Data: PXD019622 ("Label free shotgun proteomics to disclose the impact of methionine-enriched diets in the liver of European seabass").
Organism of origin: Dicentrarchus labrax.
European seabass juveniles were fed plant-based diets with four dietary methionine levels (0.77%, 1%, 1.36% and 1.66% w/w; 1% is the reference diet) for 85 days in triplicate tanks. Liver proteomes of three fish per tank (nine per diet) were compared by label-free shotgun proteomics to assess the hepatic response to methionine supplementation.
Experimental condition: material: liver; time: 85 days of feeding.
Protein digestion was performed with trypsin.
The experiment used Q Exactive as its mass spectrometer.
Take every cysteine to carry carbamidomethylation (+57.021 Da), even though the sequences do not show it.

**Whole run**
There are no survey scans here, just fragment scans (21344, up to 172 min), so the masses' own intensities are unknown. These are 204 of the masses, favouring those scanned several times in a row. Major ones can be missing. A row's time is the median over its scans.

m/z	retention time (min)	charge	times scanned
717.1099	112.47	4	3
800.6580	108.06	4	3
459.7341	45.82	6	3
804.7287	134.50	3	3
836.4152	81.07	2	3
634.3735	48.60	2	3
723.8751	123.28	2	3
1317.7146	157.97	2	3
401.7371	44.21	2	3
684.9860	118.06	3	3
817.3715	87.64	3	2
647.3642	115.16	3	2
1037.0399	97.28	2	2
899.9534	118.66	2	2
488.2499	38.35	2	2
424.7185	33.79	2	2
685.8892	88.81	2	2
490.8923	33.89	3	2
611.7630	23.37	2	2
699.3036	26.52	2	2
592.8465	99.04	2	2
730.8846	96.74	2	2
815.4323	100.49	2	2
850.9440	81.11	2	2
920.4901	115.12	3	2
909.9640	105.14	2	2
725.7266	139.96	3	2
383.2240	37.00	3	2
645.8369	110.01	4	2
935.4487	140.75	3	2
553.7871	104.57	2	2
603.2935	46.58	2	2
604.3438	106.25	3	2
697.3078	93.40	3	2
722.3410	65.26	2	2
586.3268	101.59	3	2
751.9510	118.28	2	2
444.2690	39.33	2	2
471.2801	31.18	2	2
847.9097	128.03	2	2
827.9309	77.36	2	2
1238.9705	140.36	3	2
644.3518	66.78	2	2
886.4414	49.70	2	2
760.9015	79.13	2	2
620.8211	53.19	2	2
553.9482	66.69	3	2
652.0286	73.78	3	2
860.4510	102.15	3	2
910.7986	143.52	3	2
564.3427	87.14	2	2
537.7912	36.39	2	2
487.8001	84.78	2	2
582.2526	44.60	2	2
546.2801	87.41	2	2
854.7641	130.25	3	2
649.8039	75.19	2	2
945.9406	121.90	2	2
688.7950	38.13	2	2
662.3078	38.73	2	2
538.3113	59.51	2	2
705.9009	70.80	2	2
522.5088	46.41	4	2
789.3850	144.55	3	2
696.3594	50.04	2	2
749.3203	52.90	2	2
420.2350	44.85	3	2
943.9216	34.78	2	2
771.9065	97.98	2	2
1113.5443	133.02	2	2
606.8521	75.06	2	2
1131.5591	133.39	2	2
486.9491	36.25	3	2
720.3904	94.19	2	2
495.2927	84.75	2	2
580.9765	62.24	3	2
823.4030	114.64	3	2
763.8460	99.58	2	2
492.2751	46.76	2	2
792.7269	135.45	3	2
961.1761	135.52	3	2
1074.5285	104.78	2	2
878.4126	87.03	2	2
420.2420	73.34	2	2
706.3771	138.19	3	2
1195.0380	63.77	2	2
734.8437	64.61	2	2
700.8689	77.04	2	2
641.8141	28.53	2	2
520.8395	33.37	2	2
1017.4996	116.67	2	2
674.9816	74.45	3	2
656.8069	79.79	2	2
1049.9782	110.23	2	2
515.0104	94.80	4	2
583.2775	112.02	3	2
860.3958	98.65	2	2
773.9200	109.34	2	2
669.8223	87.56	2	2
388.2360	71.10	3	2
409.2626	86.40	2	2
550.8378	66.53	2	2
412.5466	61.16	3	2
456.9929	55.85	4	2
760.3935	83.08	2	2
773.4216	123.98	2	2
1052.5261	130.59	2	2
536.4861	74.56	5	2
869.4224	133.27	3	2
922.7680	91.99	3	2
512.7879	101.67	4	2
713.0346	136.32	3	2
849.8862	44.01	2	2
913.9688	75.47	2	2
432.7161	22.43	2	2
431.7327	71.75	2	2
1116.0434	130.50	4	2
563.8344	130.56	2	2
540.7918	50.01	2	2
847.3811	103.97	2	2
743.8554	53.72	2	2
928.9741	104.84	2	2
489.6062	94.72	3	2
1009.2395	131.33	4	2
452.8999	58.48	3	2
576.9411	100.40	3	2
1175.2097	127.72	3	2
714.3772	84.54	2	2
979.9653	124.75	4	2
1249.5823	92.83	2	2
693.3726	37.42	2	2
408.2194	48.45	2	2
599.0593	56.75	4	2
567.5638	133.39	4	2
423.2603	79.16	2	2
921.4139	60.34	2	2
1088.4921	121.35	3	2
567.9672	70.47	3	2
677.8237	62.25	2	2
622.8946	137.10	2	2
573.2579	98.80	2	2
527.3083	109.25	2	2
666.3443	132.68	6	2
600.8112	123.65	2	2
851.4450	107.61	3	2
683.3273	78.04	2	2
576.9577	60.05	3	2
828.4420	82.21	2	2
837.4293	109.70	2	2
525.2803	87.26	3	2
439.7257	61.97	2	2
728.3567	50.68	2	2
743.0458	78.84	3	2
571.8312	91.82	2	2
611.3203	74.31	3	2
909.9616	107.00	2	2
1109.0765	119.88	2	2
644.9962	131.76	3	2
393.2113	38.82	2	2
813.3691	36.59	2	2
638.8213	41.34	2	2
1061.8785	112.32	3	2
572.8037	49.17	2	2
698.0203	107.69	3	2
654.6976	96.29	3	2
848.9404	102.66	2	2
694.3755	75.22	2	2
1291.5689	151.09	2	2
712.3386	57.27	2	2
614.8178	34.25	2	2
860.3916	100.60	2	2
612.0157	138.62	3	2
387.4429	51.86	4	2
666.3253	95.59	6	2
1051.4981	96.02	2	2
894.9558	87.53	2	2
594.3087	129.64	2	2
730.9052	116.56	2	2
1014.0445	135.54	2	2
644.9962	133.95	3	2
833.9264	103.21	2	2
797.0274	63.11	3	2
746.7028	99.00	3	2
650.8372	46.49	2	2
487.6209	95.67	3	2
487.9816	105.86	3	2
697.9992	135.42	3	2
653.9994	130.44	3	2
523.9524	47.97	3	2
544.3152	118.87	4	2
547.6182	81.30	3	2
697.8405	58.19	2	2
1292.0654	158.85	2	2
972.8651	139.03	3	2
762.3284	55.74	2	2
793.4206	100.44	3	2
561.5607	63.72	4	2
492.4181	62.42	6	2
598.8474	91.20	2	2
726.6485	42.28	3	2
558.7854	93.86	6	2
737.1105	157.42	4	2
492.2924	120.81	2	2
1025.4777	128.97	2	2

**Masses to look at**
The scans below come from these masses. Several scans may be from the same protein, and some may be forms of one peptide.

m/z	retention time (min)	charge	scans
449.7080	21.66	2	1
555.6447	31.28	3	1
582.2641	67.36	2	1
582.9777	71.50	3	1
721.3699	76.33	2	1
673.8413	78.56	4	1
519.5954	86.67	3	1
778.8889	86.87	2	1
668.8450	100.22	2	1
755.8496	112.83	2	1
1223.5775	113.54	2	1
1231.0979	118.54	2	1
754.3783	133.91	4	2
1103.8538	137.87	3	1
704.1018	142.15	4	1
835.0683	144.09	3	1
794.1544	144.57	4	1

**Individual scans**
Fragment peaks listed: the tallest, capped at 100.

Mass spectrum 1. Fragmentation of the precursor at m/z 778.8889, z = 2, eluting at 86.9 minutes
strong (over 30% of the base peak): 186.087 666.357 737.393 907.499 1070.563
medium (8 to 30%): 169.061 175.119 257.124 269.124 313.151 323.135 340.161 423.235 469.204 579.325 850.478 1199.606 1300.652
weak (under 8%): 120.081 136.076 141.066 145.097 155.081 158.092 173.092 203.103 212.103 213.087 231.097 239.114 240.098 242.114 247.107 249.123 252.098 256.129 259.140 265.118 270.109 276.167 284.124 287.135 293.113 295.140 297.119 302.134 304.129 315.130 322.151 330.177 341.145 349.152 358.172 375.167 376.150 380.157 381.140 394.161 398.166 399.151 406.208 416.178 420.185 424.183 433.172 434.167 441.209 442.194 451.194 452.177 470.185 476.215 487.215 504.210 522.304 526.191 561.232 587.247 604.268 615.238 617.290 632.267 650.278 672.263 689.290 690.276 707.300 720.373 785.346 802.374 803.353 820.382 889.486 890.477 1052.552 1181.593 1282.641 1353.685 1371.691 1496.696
Interpretation: ANATEYGLASGVFTR [99%]
Annotated peaks: 120.081 (imm F), 136.076 (imm Y), 145.097 (internal AT-CO), 155.081 (internal AT-H2O), 158.092 (a2), 169.061 (b2-NH3), 173.092 (internal AT), 175.119 (y1), 186.087 (b2), 203.103 (internal TE-CO), 213.087 (internal TE-H2O), 231.097 (internal TE), 239.114 (b3-H2O), 240.098 (b3-NH3), 249.123 (internal FT), 257.124 (b3), 259.140 (y2-NH3), 265.118 (internal EY-CO), 269.124 (internal NAT-H2O), 276.167 (y2), 284.124 (internal ATE-H2O), 287.135 (internal NAT), 293.113 (internal EY), 302.134 (internal ATE), 330.177 (a4), 340.161 (b4-H2O), 341.145 (b4-NH3), 358.172 (b4), 376.150 (internal TEY-H2O), 394.161 (internal TEY), 406.208 (y3-NH3), 416.178 (internal NATE), 423.235 (y3), 469.204 (b5-H2O), 470.185 (b5-NH3), 487.215 (b5), 522.304 (y4), 579.325 (y5), 632.267 (b6-H2O), 650.278 (b6), 666.357 (y6), 689.290 (b7-H2O), 690.276 (b7-NH3), 707.300 (b7), 720.373 (y7-NH3), 737.393 (y7), 802.374 (b8-H2O), 803.353 (b8-NH3), 820.382 (b8), 850.478 (y8), 889.486 (y9-H2O), 890.477 (y9-NH3), 907.499 (y9), 1052.552 (y10-H2O), 1070.563 (y10), 1181.593 (y11-H2O), 1199.606 (y11), 1282.641 (y12-H2O), 1300.652 (y12), 1353.685 (y13-H2O), 1371.691 (y13)

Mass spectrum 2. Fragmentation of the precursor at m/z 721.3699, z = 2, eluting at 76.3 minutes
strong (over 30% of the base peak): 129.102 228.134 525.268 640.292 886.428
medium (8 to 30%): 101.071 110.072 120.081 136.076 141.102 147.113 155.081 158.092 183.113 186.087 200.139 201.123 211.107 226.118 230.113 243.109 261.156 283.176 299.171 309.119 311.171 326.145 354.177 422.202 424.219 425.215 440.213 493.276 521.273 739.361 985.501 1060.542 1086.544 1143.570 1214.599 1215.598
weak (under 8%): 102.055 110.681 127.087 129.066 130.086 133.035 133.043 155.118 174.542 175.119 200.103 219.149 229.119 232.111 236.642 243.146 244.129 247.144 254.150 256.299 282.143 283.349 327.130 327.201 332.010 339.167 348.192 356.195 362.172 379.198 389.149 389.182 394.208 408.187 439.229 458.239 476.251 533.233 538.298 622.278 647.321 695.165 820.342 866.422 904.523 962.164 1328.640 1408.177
Interpretation: LNAGTVFVN(deam)TYNK [99%]
Annotated peaks: 101.071 (internal AG-CO), 120.081 (imm F), 129.066 (internal AG), 129.102 (y1-H2O), 130.086 (y1-NH3), 136.076 (imm Y), 147.113 (y1), 158.092 (internal NA-CO), 183.113 (internal TV-H2O), 186.087 (internal NA), 200.139 (a2), 201.123 (internal TV), 211.107 (b2-NH3), 219.149 (internal VF-CO), 228.134 (b2), 230.113 (internal AGT), 243.109 (internal NAG), 243.146 (y2-H2O), 244.129 (y2-NH3), 247.144 (internal VF), 261.156 (y2), 282.143 (b3-NH3), 299.171 (b3), 339.167 (b4-NH3), 348.192 (internal TVF), 356.195 (b4), 362.172 (internal FVN(deam)), 424.219 (y3), 439.229 (b5-H2O), 440.213 (b5-NH3), 525.268 (y4), 538.298 (b6-H2O), 622.278 (y5-H2O), 640.292 (y5), 739.361 (y6), 886.428 (y7), 985.501 (y8), 1086.544 (y9), 1143.570 (y10), 1214.599 (y11), 1215.598 (y11 M+1), 1328.640 (y12)

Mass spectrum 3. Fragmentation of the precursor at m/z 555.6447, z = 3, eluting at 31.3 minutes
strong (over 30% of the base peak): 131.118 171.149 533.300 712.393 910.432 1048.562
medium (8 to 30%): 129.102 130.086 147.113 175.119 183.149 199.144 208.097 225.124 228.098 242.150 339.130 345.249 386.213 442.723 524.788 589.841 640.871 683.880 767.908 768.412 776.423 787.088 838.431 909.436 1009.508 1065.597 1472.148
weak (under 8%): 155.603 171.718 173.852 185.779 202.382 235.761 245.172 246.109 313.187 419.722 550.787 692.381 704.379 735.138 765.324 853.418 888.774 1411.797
Interpretation: IQGSTIPINQARPNR [99%]
Annotated peaks: 175.119 (y1), 225.124 (b2-NH3), 228.098 (internal GST-H2O), 242.150 (b2), 246.109 (internal GST), 386.213 (y3), 419.722 (y7-NH3++), 524.788 (y9-NH3++), 533.300 (y9++), 589.841 (y10++), 683.880 (y12++), 712.393 (y13++), 767.908 (y14-NH3++), 768.412 (y14-NH3++ M+1), 776.423 (y14++), 838.431 (y7-NH3), 1048.562 (y9-NH3), 1065.597 (y9)

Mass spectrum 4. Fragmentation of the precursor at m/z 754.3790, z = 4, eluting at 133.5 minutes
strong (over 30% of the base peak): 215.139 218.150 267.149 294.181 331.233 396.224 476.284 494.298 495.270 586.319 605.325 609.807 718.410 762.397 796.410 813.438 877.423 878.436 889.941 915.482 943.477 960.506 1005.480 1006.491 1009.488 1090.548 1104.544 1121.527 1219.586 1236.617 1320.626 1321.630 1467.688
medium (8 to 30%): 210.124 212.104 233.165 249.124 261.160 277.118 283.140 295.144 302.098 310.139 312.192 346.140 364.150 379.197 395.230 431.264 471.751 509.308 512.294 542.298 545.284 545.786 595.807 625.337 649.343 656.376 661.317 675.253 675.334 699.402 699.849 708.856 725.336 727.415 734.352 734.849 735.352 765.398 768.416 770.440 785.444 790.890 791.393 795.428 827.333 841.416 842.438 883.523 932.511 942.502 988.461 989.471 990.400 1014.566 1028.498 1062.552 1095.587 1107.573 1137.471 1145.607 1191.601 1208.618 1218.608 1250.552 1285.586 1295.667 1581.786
Interpretation: QVQRPGFFFEPTLFTDVQDHMYIAK [99%]
Annotated peaks: 210.124 (b2-H2O), 215.139 (internal TL), 218.150 (y2), 233.165 (internal LF-CO), 249.124 (internal FT), 261.160 (internal LF), 267.149 (internal FF-CO), 277.118 (internal FE), 294.181 (internal PTL-H2O), 295.144 (internal FF), 312.192 (internal PTL), 331.233 (y3), 346.140 (internal FTD-H2O), 364.150 (internal FTD), 471.751 (b8-H2O++), 476.284 (y4-H2O), 494.298 (y4), 495.270 (b4-NH3), 512.294 (b4), 545.284 (b9-H2O++), 545.786 (b9-H2O++ M+1), 609.807 (b10-H2O++), 625.337 (y5), 649.343 (b6-NH3), 675.334 (internal PTLFTD), 708.856 (b12-H2O++), 734.352 (y12++), 734.849 (y12++ M+1), 735.352 (y12++ M+2), 762.397 (y6), 765.398 (b13-H2O++), 785.444 (a7), 790.890 (y13++), 791.393 (y13++ M+1), 795.428 (b7-H2O), 796.410 (b7-NH3), 813.438 (b7), 841.416 (y14++), 877.423 (y7), 889.941 (y15++), 932.511 (a8), 942.502 (b8-H2O), 943.477 (b8-NH3), 960.506 (b8), 988.461 (y8-NH3), 989.471 (y8-NH3 M+1), 1005.480 (y8), 1006.491 (y8 M+1), 1090.548 (b9-NH3), 1104.544 (y9), 1107.573 (b9), 1208.618 (a10), 1218.608 (b10-H2O), 1219.586 (y10), 1236.617 (b10), 1320.626 (y11), 1321.630 (y22-NH3++), 1467.688 (y12)

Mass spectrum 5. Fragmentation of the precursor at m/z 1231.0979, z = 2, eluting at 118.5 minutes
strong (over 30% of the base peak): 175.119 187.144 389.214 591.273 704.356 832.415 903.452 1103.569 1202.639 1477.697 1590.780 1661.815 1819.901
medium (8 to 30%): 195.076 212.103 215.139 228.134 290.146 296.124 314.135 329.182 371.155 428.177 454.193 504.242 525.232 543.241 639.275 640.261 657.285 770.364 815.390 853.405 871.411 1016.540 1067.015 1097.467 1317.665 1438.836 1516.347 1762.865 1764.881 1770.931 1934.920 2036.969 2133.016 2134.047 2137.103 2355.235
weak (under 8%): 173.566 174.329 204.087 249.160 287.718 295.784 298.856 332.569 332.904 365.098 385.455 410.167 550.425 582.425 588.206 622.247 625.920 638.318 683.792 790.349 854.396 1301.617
Interpretation: TINPTDGTAICDVSLAQISDVDR [99%]
Annotated peaks: 175.119 (y1), 187.144 (a2), 212.103 (internal NP), 215.139 (b2), 228.134 (internal IN), 290.146 (y2), 296.124 (internal PTD-H2O), 314.135 (internal PTD), 329.182 (b3), 371.155 (internal PTDG), 389.214 (y3), 428.177 (internal NPTD), 504.242 (y4), 543.241 (internal PTDGTA), 591.273 (y5), 704.356 (y6), 815.390 (y7-NH3), 832.415 (y7), 853.405 (b9-H2O), 854.396 (b9-NH3), 871.411 (b9), 903.452 (y8), 1016.540 (y9), 1067.015 (y20++), 1103.569 (y10), 1202.639 (y11), 1317.665 (y12), 1477.697 (y13), 1590.780 (y14), 1661.815 (y15), 1762.865 (y16), 1819.901 (y17), 1934.920 (y18), 2133.016 (y20)

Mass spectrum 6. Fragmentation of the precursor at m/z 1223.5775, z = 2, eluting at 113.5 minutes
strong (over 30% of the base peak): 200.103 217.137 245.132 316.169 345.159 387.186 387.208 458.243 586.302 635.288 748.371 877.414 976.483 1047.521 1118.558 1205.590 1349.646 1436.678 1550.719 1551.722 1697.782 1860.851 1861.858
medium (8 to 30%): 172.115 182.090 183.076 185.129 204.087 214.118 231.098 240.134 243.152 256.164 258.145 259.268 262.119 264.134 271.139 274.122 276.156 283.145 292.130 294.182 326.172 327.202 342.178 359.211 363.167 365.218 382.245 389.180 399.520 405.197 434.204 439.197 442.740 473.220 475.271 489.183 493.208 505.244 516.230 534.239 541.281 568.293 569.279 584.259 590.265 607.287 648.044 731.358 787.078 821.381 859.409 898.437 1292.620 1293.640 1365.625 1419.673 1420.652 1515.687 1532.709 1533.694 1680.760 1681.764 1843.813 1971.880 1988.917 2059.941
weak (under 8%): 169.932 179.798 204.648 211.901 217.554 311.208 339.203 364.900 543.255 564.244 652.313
Interpretation: MIAAAQYFNSGSSAAVELTEEEK [99%]
Annotated peaks: 185.129 (internal IA), 200.103 (internal AQ), 214.118 (internal AAA), 217.137 (a2), 231.098 (internal TE), 245.132 (b2), 256.164 (internal IAA), 258.145 (y2-H2O), 262.119 (internal FN), 264.134 (internal QY-CO), 271.139 (internal AAQ), 276.156 (y2), 292.130 (internal QY), 316.169 (b3), 327.202 (internal IAAA), 342.178 (internal AAAQ), 359.211 (a4), 363.167 (internal AQY), 387.186 (y3-H2O), 387.208 (b4), 405.197 (y3), 434.204 (internal AAQY), 439.197 (internal QYF), 458.243 (b5), 489.183 (internal TEEE), 516.230 (y4-H2O), 534.239 (y4), 568.293 (b6-H2O), 569.279 (b6-NH3), 586.302 (b6), 635.288 (y5), 731.358 (b7-H2O), 748.371 (y6), 859.409 (y7-H2O), 877.414 (y7), 976.483 (y8), 1047.521 (y9), 1118.558 (y10), 1205.590 (y11), 1292.620 (y12), 1349.646 (y13), 1436.678 (y14), 1532.709 (y15-H2O), 1533.694 (y15-NH3), 1550.719 (y15), 1551.722 (b16-H2O), 1680.760 (b17-H2O), 1681.764 (b17-NH3), 1697.782 (y16), 1843.813 (y17-NH3), 1860.851 (y17), 1861.858 (y17 M+1), 1971.880 (y18-NH3), 1988.917 (y18), 2059.941 (y19)

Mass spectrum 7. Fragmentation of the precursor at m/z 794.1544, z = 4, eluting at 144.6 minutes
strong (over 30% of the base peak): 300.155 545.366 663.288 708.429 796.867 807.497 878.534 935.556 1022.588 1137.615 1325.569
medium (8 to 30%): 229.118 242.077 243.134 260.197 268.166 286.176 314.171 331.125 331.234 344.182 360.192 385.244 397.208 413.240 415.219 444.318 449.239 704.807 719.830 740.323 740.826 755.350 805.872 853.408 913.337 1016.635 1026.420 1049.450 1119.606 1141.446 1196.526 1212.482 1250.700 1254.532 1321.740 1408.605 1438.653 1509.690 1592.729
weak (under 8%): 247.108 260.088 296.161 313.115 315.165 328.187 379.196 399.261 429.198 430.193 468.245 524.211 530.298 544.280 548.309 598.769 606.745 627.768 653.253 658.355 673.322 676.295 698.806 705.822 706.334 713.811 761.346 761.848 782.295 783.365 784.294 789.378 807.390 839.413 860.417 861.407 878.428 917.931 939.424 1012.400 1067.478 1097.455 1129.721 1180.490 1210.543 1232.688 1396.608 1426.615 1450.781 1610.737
Interpretation: LADLMEEHQEELATIEAIDSGAVYTLALK [99%]
Annotated peaks: 229.118 (internal DL), 242.077 (internal DSG-H2O), 243.134 (internal EL), 260.088 (internal DSG), 260.197 (y2), 268.166 (internal LAT-H2O), 286.176 (internal LAT), 296.161 (internal ELA-H2O), 300.155 (b3), 314.171 (internal ELA), 315.165 (internal SGAV), 331.125 (internal DSGA), 331.234 (y3), 344.182 (internal TIE), 385.244 (a4), 399.261 (internal LATI), 413.240 (b4), 415.219 (internal ELAT), 429.198 (internal EAID), 444.318 (y4), 449.239 (internal YTLA), 524.211 (internal EEHQ), 544.280 (b5), 545.366 (y5), 598.769 (b10++), 663.288 (b11++), 673.322 (b6), 708.429 (y6), 719.830 (b12++), 755.350 (b13++), 796.867 (b14-H2O++), 805.872 (b14++), 807.497 (y7), 853.408 (b15-H2O++), 878.534 (y8), 917.931 (b16-H2O++), 935.556 (y9), 939.424 (b8), 1022.588 (y10), 1067.478 (b9), 1119.606 (y11-H2O), 1137.615 (y11), 1196.526 (b10), 1232.688 (y12-H2O), 1250.700 (y12), 1321.740 (y13), 1325.569 (b11), 1438.653 (b12), 1450.781 (y14), 1509.690 (b13), 1592.729 (b14-H2O), 1610.737 (b14)

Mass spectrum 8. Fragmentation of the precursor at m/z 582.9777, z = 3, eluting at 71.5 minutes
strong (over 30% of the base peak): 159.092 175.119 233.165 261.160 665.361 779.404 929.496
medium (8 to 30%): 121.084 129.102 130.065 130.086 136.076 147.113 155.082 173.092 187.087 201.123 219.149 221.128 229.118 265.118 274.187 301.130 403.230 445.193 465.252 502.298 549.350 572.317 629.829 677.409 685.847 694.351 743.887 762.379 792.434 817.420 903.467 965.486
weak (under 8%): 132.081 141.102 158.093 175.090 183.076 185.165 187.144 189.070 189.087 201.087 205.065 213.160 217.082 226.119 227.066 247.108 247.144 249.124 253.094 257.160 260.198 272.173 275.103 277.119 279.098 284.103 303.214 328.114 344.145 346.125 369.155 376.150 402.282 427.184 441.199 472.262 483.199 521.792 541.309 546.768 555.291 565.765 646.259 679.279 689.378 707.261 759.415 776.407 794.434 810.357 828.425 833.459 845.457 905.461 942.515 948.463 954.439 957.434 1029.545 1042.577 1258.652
Interpretation: LFVEDTIHDQFVKR [99%]
Annotated peaks: 158.093 (y1-NH3), 175.119 (y1), 233.165 (a2), 261.160 (b2), 303.214 (y2), 328.114 (internal EDT-H2O), 344.145 (internal VED), 346.125 (internal EDT), 402.282 (y3), 445.193 (internal VEDT), 465.252 (y7++), 521.792 (y8++), 549.350 (y4), 572.317 (y9++), 629.829 (y10++), 677.409 (y5), 694.351 (y11++), 743.887 (y12++), 792.434 (y6), 817.420 (y13++), 929.496 (y7), 1042.577 (y8), 1258.652 (y10)

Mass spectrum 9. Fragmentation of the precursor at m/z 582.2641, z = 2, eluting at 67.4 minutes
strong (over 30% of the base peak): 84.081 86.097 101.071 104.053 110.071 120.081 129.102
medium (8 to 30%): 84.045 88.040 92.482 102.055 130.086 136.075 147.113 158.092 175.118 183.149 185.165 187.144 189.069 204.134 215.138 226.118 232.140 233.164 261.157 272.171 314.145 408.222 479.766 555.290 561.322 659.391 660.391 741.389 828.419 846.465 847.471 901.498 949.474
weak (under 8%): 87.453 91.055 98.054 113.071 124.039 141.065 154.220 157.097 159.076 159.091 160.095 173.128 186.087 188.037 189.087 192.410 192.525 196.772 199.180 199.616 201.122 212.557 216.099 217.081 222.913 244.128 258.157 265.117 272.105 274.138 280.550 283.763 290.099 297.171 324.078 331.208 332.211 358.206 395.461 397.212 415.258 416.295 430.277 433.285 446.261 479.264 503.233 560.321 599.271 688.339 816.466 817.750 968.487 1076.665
Interpretation: MGM(ox)SSVFFNK [90%] or M(ox)GMSSVFFNK [10%]
Same sequence; the site is what is uncertain.
Annotated peaks under the best match: 84.081 (imm K-NH3), 104.053 (imm M), 120.081 (imm F), 129.102 (y1-H2O), 130.086 (y1-NH3), 147.113 (y1), 189.069 (b2), 244.128 (y2-NH3), 261.157 (y2), 272.105 (b3-CH4SO), 274.138 (internal SSV), 408.222 (y3), 555.290 (y4), 741.389 (y6), 828.419 (y7)

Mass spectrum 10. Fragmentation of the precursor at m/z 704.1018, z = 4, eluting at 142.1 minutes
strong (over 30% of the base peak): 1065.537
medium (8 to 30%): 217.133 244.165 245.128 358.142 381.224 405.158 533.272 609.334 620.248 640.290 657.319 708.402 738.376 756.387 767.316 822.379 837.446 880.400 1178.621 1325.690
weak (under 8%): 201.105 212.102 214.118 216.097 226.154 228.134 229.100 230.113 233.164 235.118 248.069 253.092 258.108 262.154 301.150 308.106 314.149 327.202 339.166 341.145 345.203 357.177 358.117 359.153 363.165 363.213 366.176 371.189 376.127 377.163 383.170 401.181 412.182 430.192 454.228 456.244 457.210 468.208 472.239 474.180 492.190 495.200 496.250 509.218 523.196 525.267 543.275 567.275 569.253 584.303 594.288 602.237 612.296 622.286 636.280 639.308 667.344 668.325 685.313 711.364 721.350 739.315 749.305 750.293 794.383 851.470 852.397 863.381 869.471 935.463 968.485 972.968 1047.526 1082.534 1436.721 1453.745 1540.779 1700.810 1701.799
Interpretation: ATGAELNVLPFCSQFIPMEVIDHPK [90%]
Annotated peaks: 201.105 (internal PM-CO), 212.102 (b3-H2O), 214.118 (internal NV), 216.097 (internal SQ), 217.133 (internal PF-CO), 226.154 (y2-H2O), 228.134 (internal LN), 229.100 (internal PM), 230.113 (b3), 235.118 (internal HP), 244.165 (y2), 245.128 (internal PF), 248.069 (internal CS), 253.092 (internal DH), 258.108 (internal GAE), 301.150 (b4), 308.106 (internal FC), 327.202 (internal LNV), 339.166 (internal ELN-H2O), 357.177 (internal ELN), 358.117 (internal CSQ-H2O), 358.142 (internal PME), 359.153 (internal TGAE), 363.165 (internal SQF), 363.213 (y3-H2O), 366.176 (internal IDH), 371.189 (internal GAEL), 376.127 (internal CSQ), 381.224 (y3), 405.158 (internal PFC), 412.182 (b5-H2O), 430.192 (b5), 456.244 (internal ELNV), 457.210 (internal PMEV), 492.190 (internal PFCS), 496.250 (y4), 523.196 (internal FCSQ), 525.267 (b6-H2O), 533.272 (y9++), 543.275 (b6), 609.334 (y5), 620.248 (internal PFCSQ), 639.308 (b7-H2O), 640.290 (b7-NH3), 657.319 (b7), 708.402 (y6), 738.376 (b8-H2O), 756.387 (b8), 767.316 (internal PFCSQF), 837.446 (y7), 869.471 (b9), 968.485 (y8), 972.968 (y16++), 1047.526 (y9-H2O), 1065.537 (y9), 1178.621 (y10), 1325.690 (y11), 1436.721 (y12-NH3), 1453.745 (y12), 1540.779 (y13), 1700.810 (y14), 1701.799 (y14 M+1)

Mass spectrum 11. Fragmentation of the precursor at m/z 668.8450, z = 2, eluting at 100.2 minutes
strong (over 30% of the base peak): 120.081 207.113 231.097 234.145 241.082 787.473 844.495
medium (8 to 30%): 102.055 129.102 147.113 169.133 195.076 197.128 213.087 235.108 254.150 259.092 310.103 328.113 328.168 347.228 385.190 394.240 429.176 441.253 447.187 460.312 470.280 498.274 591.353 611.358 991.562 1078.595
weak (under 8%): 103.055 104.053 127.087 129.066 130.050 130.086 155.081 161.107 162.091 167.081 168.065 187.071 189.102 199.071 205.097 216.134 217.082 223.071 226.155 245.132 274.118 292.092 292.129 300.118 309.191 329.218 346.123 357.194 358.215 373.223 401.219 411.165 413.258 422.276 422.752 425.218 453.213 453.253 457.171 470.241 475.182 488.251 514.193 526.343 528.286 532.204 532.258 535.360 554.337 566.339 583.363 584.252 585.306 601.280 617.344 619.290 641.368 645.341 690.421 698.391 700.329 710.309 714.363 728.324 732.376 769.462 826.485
Interpretation: EESFGPVMIISK [99%]
Annotated peaks: 102.055 (a1), 104.053 (imm M), 120.081 (imm F), 127.087 (internal GP-CO), 129.102 (y1-H2O), 130.086 (y1-NH3), 147.113 (y1), 155.081 (internal GP), 169.133 (internal PV-CO), 197.128 (internal PV), 199.071 (internal ES-H2O), 205.097 (internal FG), 207.113 (internal SF-CO), 216.134 (y2-H2O), 217.082 (internal ES), 231.097 (a2), 234.145 (y2), 235.108 (internal SF), 241.082 (b2-H2O), 245.132 (internal MI), 254.150 (internal GPV), 259.092 (b2), 274.118 (internal SFG-H2O), 292.129 (internal SFG), 328.113 (b3-H2O), 328.168 (internal PVM), 329.218 (y3-H2O), 346.123 (b3), 347.228 (y3), 358.215 (internal MII), 385.190 (internal GPVM), 394.240 (y7++), 401.219 (internal FGPV), 422.752 (y8++), 441.253 (internal PVMI), 460.312 (y4), 475.182 (b4-H2O), 532.204 (b5-H2O), 554.337 (internal PVMII), 591.353 (y5), 641.368 (internal PVMIIS), 690.421 (y6), 728.324 (b7-H2O), 769.462 (y7-H2O), 787.473 (y7), 826.485 (y8-H2O), 844.495 (y8), 991.562 (y9), 1078.595 (y10)

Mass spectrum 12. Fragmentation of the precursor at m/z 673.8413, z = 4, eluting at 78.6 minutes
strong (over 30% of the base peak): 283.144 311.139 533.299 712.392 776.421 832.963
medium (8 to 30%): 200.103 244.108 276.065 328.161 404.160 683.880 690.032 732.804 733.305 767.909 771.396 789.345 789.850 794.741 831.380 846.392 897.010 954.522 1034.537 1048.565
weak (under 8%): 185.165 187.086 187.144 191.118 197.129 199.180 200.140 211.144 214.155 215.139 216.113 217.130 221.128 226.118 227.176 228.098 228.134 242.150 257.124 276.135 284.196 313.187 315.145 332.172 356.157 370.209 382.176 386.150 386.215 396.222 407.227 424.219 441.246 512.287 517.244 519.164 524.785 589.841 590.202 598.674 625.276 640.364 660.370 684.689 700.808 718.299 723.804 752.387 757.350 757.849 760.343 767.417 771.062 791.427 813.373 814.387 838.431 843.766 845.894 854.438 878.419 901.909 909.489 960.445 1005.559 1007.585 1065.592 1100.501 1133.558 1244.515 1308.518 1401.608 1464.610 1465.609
Against scan 3, this peptide measures about 1027.42 Da heavier. The peaks in common include scan 3's y3, y9, y9++, y10++, y12++, y13++ and y14++.
Interpretation: YFAGWCDKIQGSTIPINQARPNR [99%]
Annotated peaks: 187.144 (internal TI-CO), 197.129 (internal TI-H2O), 200.103 (internal QA), 200.140 (internal IN-CO), 211.144 (internal IP), 214.155 (internal IQ-CO), 215.139 (internal TI), 216.113 (internal GW-CO), 228.134 (internal IN), 242.150 (internal IQ), 244.108 (internal GW), 276.065 (internal CD), 276.135 (internal FAG), 283.144 (a2), 311.139 (b2), 315.145 (internal AGW), 382.176 (b3), 386.215 (y3), 404.160 (internal CDK), 517.244 (internal CDKI), 519.164 (internal GWCD), 524.785 (y9-NH3++), 533.299 (y9++), 589.841 (y10++), 625.276 (b5), 640.364 (y11++), 683.880 (y12++), 690.032 (y18+++), 712.392 (y13++), 767.417 (y14-H2O++), 767.909 (y14-NH3++), 771.062 (y20+++), 771.396 (y20+++ M+1), 776.421 (y14++), 794.741 (y21+++), 814.387 (b14++), 832.963 (y15++), 838.431 (y7-NH3), 843.766 (y22+++), 897.010 (y16++), 954.522 (y17++), 1034.537 (y18++), 1048.565 (y9-NH3), 1065.592 (y9)

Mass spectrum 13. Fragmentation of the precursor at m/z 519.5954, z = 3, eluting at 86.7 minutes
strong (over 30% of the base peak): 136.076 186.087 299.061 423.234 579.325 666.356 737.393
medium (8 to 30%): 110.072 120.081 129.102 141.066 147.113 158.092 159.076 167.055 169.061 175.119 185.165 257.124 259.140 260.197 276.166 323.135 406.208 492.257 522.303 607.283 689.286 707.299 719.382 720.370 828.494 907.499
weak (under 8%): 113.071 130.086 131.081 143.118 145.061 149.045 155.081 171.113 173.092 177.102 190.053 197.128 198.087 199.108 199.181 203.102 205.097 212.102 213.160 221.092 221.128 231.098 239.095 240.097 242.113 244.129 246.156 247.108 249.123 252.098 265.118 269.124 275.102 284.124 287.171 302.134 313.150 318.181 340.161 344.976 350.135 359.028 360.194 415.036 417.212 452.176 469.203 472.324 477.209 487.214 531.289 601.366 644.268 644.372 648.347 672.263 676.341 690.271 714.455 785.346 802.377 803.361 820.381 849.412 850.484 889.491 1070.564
The same neutral mass as scan 1, in a different charge state and at about the same time. The peaks in common include that scan's y3, y4, y5, y6, y7, y8, y9 and y10.
Interpretation: ANATEYGLASGVFTR [99%]
Annotated peaks: 120.081 (imm F), 131.081 (internal AS-CO), 136.076 (imm Y), 141.066 (internal AS-H2O), 143.118 (internal GL-CO), 145.061 (internal SG), 155.081 (internal AT-H2O), 158.092 (a2), 159.076 (internal AS), 169.061 (b2-NH3), 171.113 (internal GL), 173.092 (internal AT), 175.119 (y1), 186.087 (b2), 203.102 (internal TE-CO), 221.092 (internal YG), 221.128 (internal FT-CO), 231.098 (internal TE), 240.097 (b3-NH3), 244.129 (internal SGV), 249.123 (internal FT), 257.124 (b3), 259.140 (y2-NH3), 276.166 (y2), 284.124 (internal ATE-H2O), 302.134 (internal ATE), 340.161 (b4-H2O), 350.135 (internal EYG), 360.194 (y7-H2O++), 406.208 (y3-NH3), 423.234 (y3), 469.203 (b5-H2O), 487.214 (b5), 522.303 (y4), 579.325 (y5), 648.347 (y6-H2O), 666.356 (y6), 689.286 (b7-H2O), 690.271 (b7-NH3), 707.299 (b7), 719.382 (y7-H2O), 720.370 (y7-NH3), 737.393 (y7), 802.377 (b8-H2O), 803.361 (b8-NH3), 820.381 (b8), 850.484 (y8), 889.491 (y9-H2O), 907.499 (y9), 1070.564 (y10)

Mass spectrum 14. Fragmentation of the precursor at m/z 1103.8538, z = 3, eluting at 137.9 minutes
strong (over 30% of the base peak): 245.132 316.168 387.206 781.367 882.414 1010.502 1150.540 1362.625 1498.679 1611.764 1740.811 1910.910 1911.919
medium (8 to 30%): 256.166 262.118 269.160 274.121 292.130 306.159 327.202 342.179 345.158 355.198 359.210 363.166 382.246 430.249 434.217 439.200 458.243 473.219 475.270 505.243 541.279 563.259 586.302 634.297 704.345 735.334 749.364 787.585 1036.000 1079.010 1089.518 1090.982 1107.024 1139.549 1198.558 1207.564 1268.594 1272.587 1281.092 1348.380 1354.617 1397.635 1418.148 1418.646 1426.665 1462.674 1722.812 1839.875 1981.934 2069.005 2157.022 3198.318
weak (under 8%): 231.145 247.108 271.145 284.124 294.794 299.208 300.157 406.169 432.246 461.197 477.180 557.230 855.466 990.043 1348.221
Compared with scan 6, the neutral mass is about 863.40 Da heavier. The peaks in common include scan 6's b2, b3, b4, b5 and b6. Shifted by that mass: that scan's y2 to 1139.549 (y9 here), y3 to 1268.594 (y10 here), y4 to 1397.635 (y11 here), y5 to 1498.679 (y12 here), y6 to 1611.764 (y13 here).
Interpretation: MIAAAQYFNSGSSAAVELTEEEKTFAEQMR [99%]
Annotated peaks: 245.132 (b2), 256.166 (internal IAA), 262.118 (internal FN), 292.130 (internal QY), 300.157 (internal AVE), 306.159 (y2), 316.168 (b3), 327.202 (internal IAAA), 342.179 (internal AAAQ), 359.210 (a4), 363.166 (internal AQY), 387.206 (b4), 406.169 (internal FNSG), 430.249 (a5), 434.217 (y3), 439.200 (internal QYF), 458.243 (b5), 563.259 (y4), 586.302 (b6), 634.297 (y5), 749.364 (b7), 781.367 (y6), 882.414 (y7), 1010.502 (y8), 1107.024 (y20++), 1139.549 (y9), 1150.540 (y21++), 1198.558 (y22-H2O++), 1207.564 (y22++), 1268.594 (y10), 1272.587 (y23-NH3++), 1281.092 (y23++), 1362.625 (y24++), 1397.635 (y11), 1418.148 (y25-NH3++), 1418.646 (y25-NH3++ M+1), 1426.665 (y25++), 1498.679 (y12), 1611.764 (y13), 1722.812 (y14-H2O), 1740.811 (y14), 1839.875 (y15), 1910.910 (y16), 1911.919 (y16 M+1), 1981.934 (y17)

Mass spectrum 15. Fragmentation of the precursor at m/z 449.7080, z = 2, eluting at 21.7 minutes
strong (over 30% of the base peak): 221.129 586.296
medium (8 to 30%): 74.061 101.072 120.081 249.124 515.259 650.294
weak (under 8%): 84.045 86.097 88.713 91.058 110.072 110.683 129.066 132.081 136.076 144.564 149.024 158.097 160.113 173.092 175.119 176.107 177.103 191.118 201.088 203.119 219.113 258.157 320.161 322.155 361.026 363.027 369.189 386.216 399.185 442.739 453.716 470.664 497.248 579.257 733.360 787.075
Interpretation: TFAEQM(ox)R [99%]
Annotated peaks: 74.061 (a1), 84.045 (imm E-H2O), 101.072 (imm Q), 120.081 (imm F), 173.092 (internal AE-CO), 175.119 (y1), 191.118 (internal FA-CO), 201.088 (internal AE), 219.113 (internal FA), 221.129 (a2), 249.124 (b2), 258.157 (y2-CH4SO), 320.161 (b3), 322.155 (y2), 386.216 (y3-CH4SO), 399.185 (y6++), 515.259 (y4-CH4SO), 579.257 (y4), 586.296 (y5-CH4SO), 650.294 (y5), 733.360 (y6-CH4SO)

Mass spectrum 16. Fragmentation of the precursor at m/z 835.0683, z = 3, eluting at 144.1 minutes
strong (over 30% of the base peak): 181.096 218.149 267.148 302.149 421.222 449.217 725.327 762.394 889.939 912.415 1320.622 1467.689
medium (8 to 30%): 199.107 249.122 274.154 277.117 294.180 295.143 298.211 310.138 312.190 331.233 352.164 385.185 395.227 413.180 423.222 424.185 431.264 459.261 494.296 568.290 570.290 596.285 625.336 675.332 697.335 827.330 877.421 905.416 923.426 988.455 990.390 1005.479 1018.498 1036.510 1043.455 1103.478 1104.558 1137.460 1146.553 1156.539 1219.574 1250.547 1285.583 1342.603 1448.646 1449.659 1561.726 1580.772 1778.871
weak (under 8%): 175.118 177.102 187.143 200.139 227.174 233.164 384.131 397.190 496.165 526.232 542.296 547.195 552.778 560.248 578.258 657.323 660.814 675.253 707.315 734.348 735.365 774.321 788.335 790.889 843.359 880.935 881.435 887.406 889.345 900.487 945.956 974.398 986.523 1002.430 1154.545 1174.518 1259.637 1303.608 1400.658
Against scan 4, the neutral mass is about 511.30 Da lighter. Recurring here: scan 4's y7, y8, y10, y11, y12, y12++, y13++ and y15++. Moved by the same mass: that scan's b10 to 725.327 (b6 here).
Interpretation: PGFFFEPTLFTDVQDHMYIAK [99%]
Annotated peaks: 181.096 (internal PT-H2O), 199.107 (internal PT), 200.139 (y2-H2O), 218.149 (y2), 249.122 (internal FT), 267.148 (internal FF-CO), 274.154 (a3), 277.117 (internal FE), 294.180 (internal PTL-H2O), 295.143 (internal FF), 302.149 (b3), 312.190 (internal PTL), 331.233 (y3), 352.164 (internal GFF), 384.131 (internal DHM), 421.222 (a4), 424.185 (internal FFE), 449.217 (b4), 459.261 (internal PTLF), 494.296 (y4), 547.195 (internal DHMY), 552.778 (y9++), 568.290 (a5), 596.285 (b5), 625.336 (y5), 660.814 (y11++), 675.332 (internal PTLFTD), 697.335 (a6), 707.315 (b6-H2O), 725.327 (b6), 734.348 (y12++), 762.394 (y6), 790.889 (y13++), 877.421 (y7), 880.935 (y15-H2O++), 881.435 (y15-H2O++ M+1), 889.939 (y15++), 905.416 (b8-H2O), 923.426 (b8), 945.956 (y16-NH3++), 988.455 (y8-NH3), 1005.479 (y8), 1018.498 (b9-H2O), 1036.510 (b9), 1219.574 (y10), 1320.622 (y11), 1467.689 (y12), 1580.772 (y13), 1778.871 (y15)

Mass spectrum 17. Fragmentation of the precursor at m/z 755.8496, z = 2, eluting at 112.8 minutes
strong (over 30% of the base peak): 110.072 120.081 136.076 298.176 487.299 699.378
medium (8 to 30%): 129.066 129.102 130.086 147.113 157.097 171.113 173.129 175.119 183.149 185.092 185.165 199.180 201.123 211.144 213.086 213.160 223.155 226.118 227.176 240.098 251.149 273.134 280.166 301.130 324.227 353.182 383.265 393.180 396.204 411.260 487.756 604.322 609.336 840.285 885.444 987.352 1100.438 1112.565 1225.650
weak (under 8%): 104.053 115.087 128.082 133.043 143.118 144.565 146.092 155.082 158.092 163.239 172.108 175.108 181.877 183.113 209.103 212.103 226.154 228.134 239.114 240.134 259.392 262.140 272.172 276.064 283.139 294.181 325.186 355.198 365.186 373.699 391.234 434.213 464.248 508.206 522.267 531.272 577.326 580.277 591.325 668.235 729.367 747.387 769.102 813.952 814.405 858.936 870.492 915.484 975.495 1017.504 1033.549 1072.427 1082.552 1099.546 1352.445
Interpretation: SPLIIFGDCDMDK [99%]
Annotated peaks: 104.053 (imm M), 120.081 (imm F), 129.102 (y1-H2O), 130.086 (y1-NH3), 133.043 (imm C(cam)), 147.113 (y1), 157.097 (a2), 185.092 (b2), 262.140 (y2), 280.166 (b3-H2O), 298.176 (b3), 324.227 (internal PLI), 383.265 (a4), 393.180 (y3), 411.260 (b4), 508.206 (y4), 668.235 (y5), 840.285 (y7), 987.352 (y8), 1100.438 (y9)
Likely also present: QQLVSAHLDSLLGPQAHINLADPDGALAR/4 at m/z 755.90, with 175.119 (y1), 487.299 (y5), 699.378 (y7), 814.405 (y8), 885.444 (y9), 1112.565 (y11), 1225.650 (y12)

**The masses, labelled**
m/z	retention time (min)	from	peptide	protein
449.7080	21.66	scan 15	TFAEQM(ox)R	aldh1l1
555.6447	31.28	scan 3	IQGSTIPINQARPNR	aldh1l1
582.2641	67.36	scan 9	MGM(ox)SSVFFNK (site uncertain)	aldh1l1
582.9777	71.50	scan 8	LFVEDTIHDQFVKR	aldh1l1
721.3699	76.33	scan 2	LNAGTVFVN(deam)TYNK	aldh1l1
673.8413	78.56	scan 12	YFAGWCDKIQGSTIPINQARPNR	aldh1l1
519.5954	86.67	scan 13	ANATEYGLASGVFTR	aldh1l1
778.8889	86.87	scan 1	ANATEYGLASGVFTR	aldh1l1
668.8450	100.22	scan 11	EESFGPVMIISK	aldh1l1
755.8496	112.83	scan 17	SPLIIFGDCDMDK	aldh1l1
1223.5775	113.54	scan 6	MIAAAQYFNSGSSAAVELTEEEK	aldh1l1
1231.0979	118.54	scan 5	TINPTDGTAICDVSLAQISDVDR	aldh1l1
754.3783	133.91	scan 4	QVQRPGFFFEPTLFTDVQDHMYIAK	aldh1l1
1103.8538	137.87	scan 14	MIAAAQYFNSGSSAAVELTEEEKTFAEQMR	aldh1l1
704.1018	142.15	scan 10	ATGAELNVLPFCSQFIPMEVIDHPK	aldh1l1
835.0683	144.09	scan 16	PGFFFEPTLFTDVQDHMYIAK	aldh1l1
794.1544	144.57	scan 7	LADLMEEHQEELATIEAIDSGAVYTLALK	aldh1l1

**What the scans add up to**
- Scans 1, 2, 3, 4, 5, 6, 7, 8, 9, 10, 11, 12, 13, 14, 15, 16 and 17: 16 peptides of 10-formyltetrahydrofolate dehydrogenase (aldh1l1, A0A8P4KKV0). These scans cover residues 75-99, 298-327, 440-462, 491-519, 531-553, 677-689, 693-702, 712-725, 777-813, 826-840 and 852-864 of its 901 residues.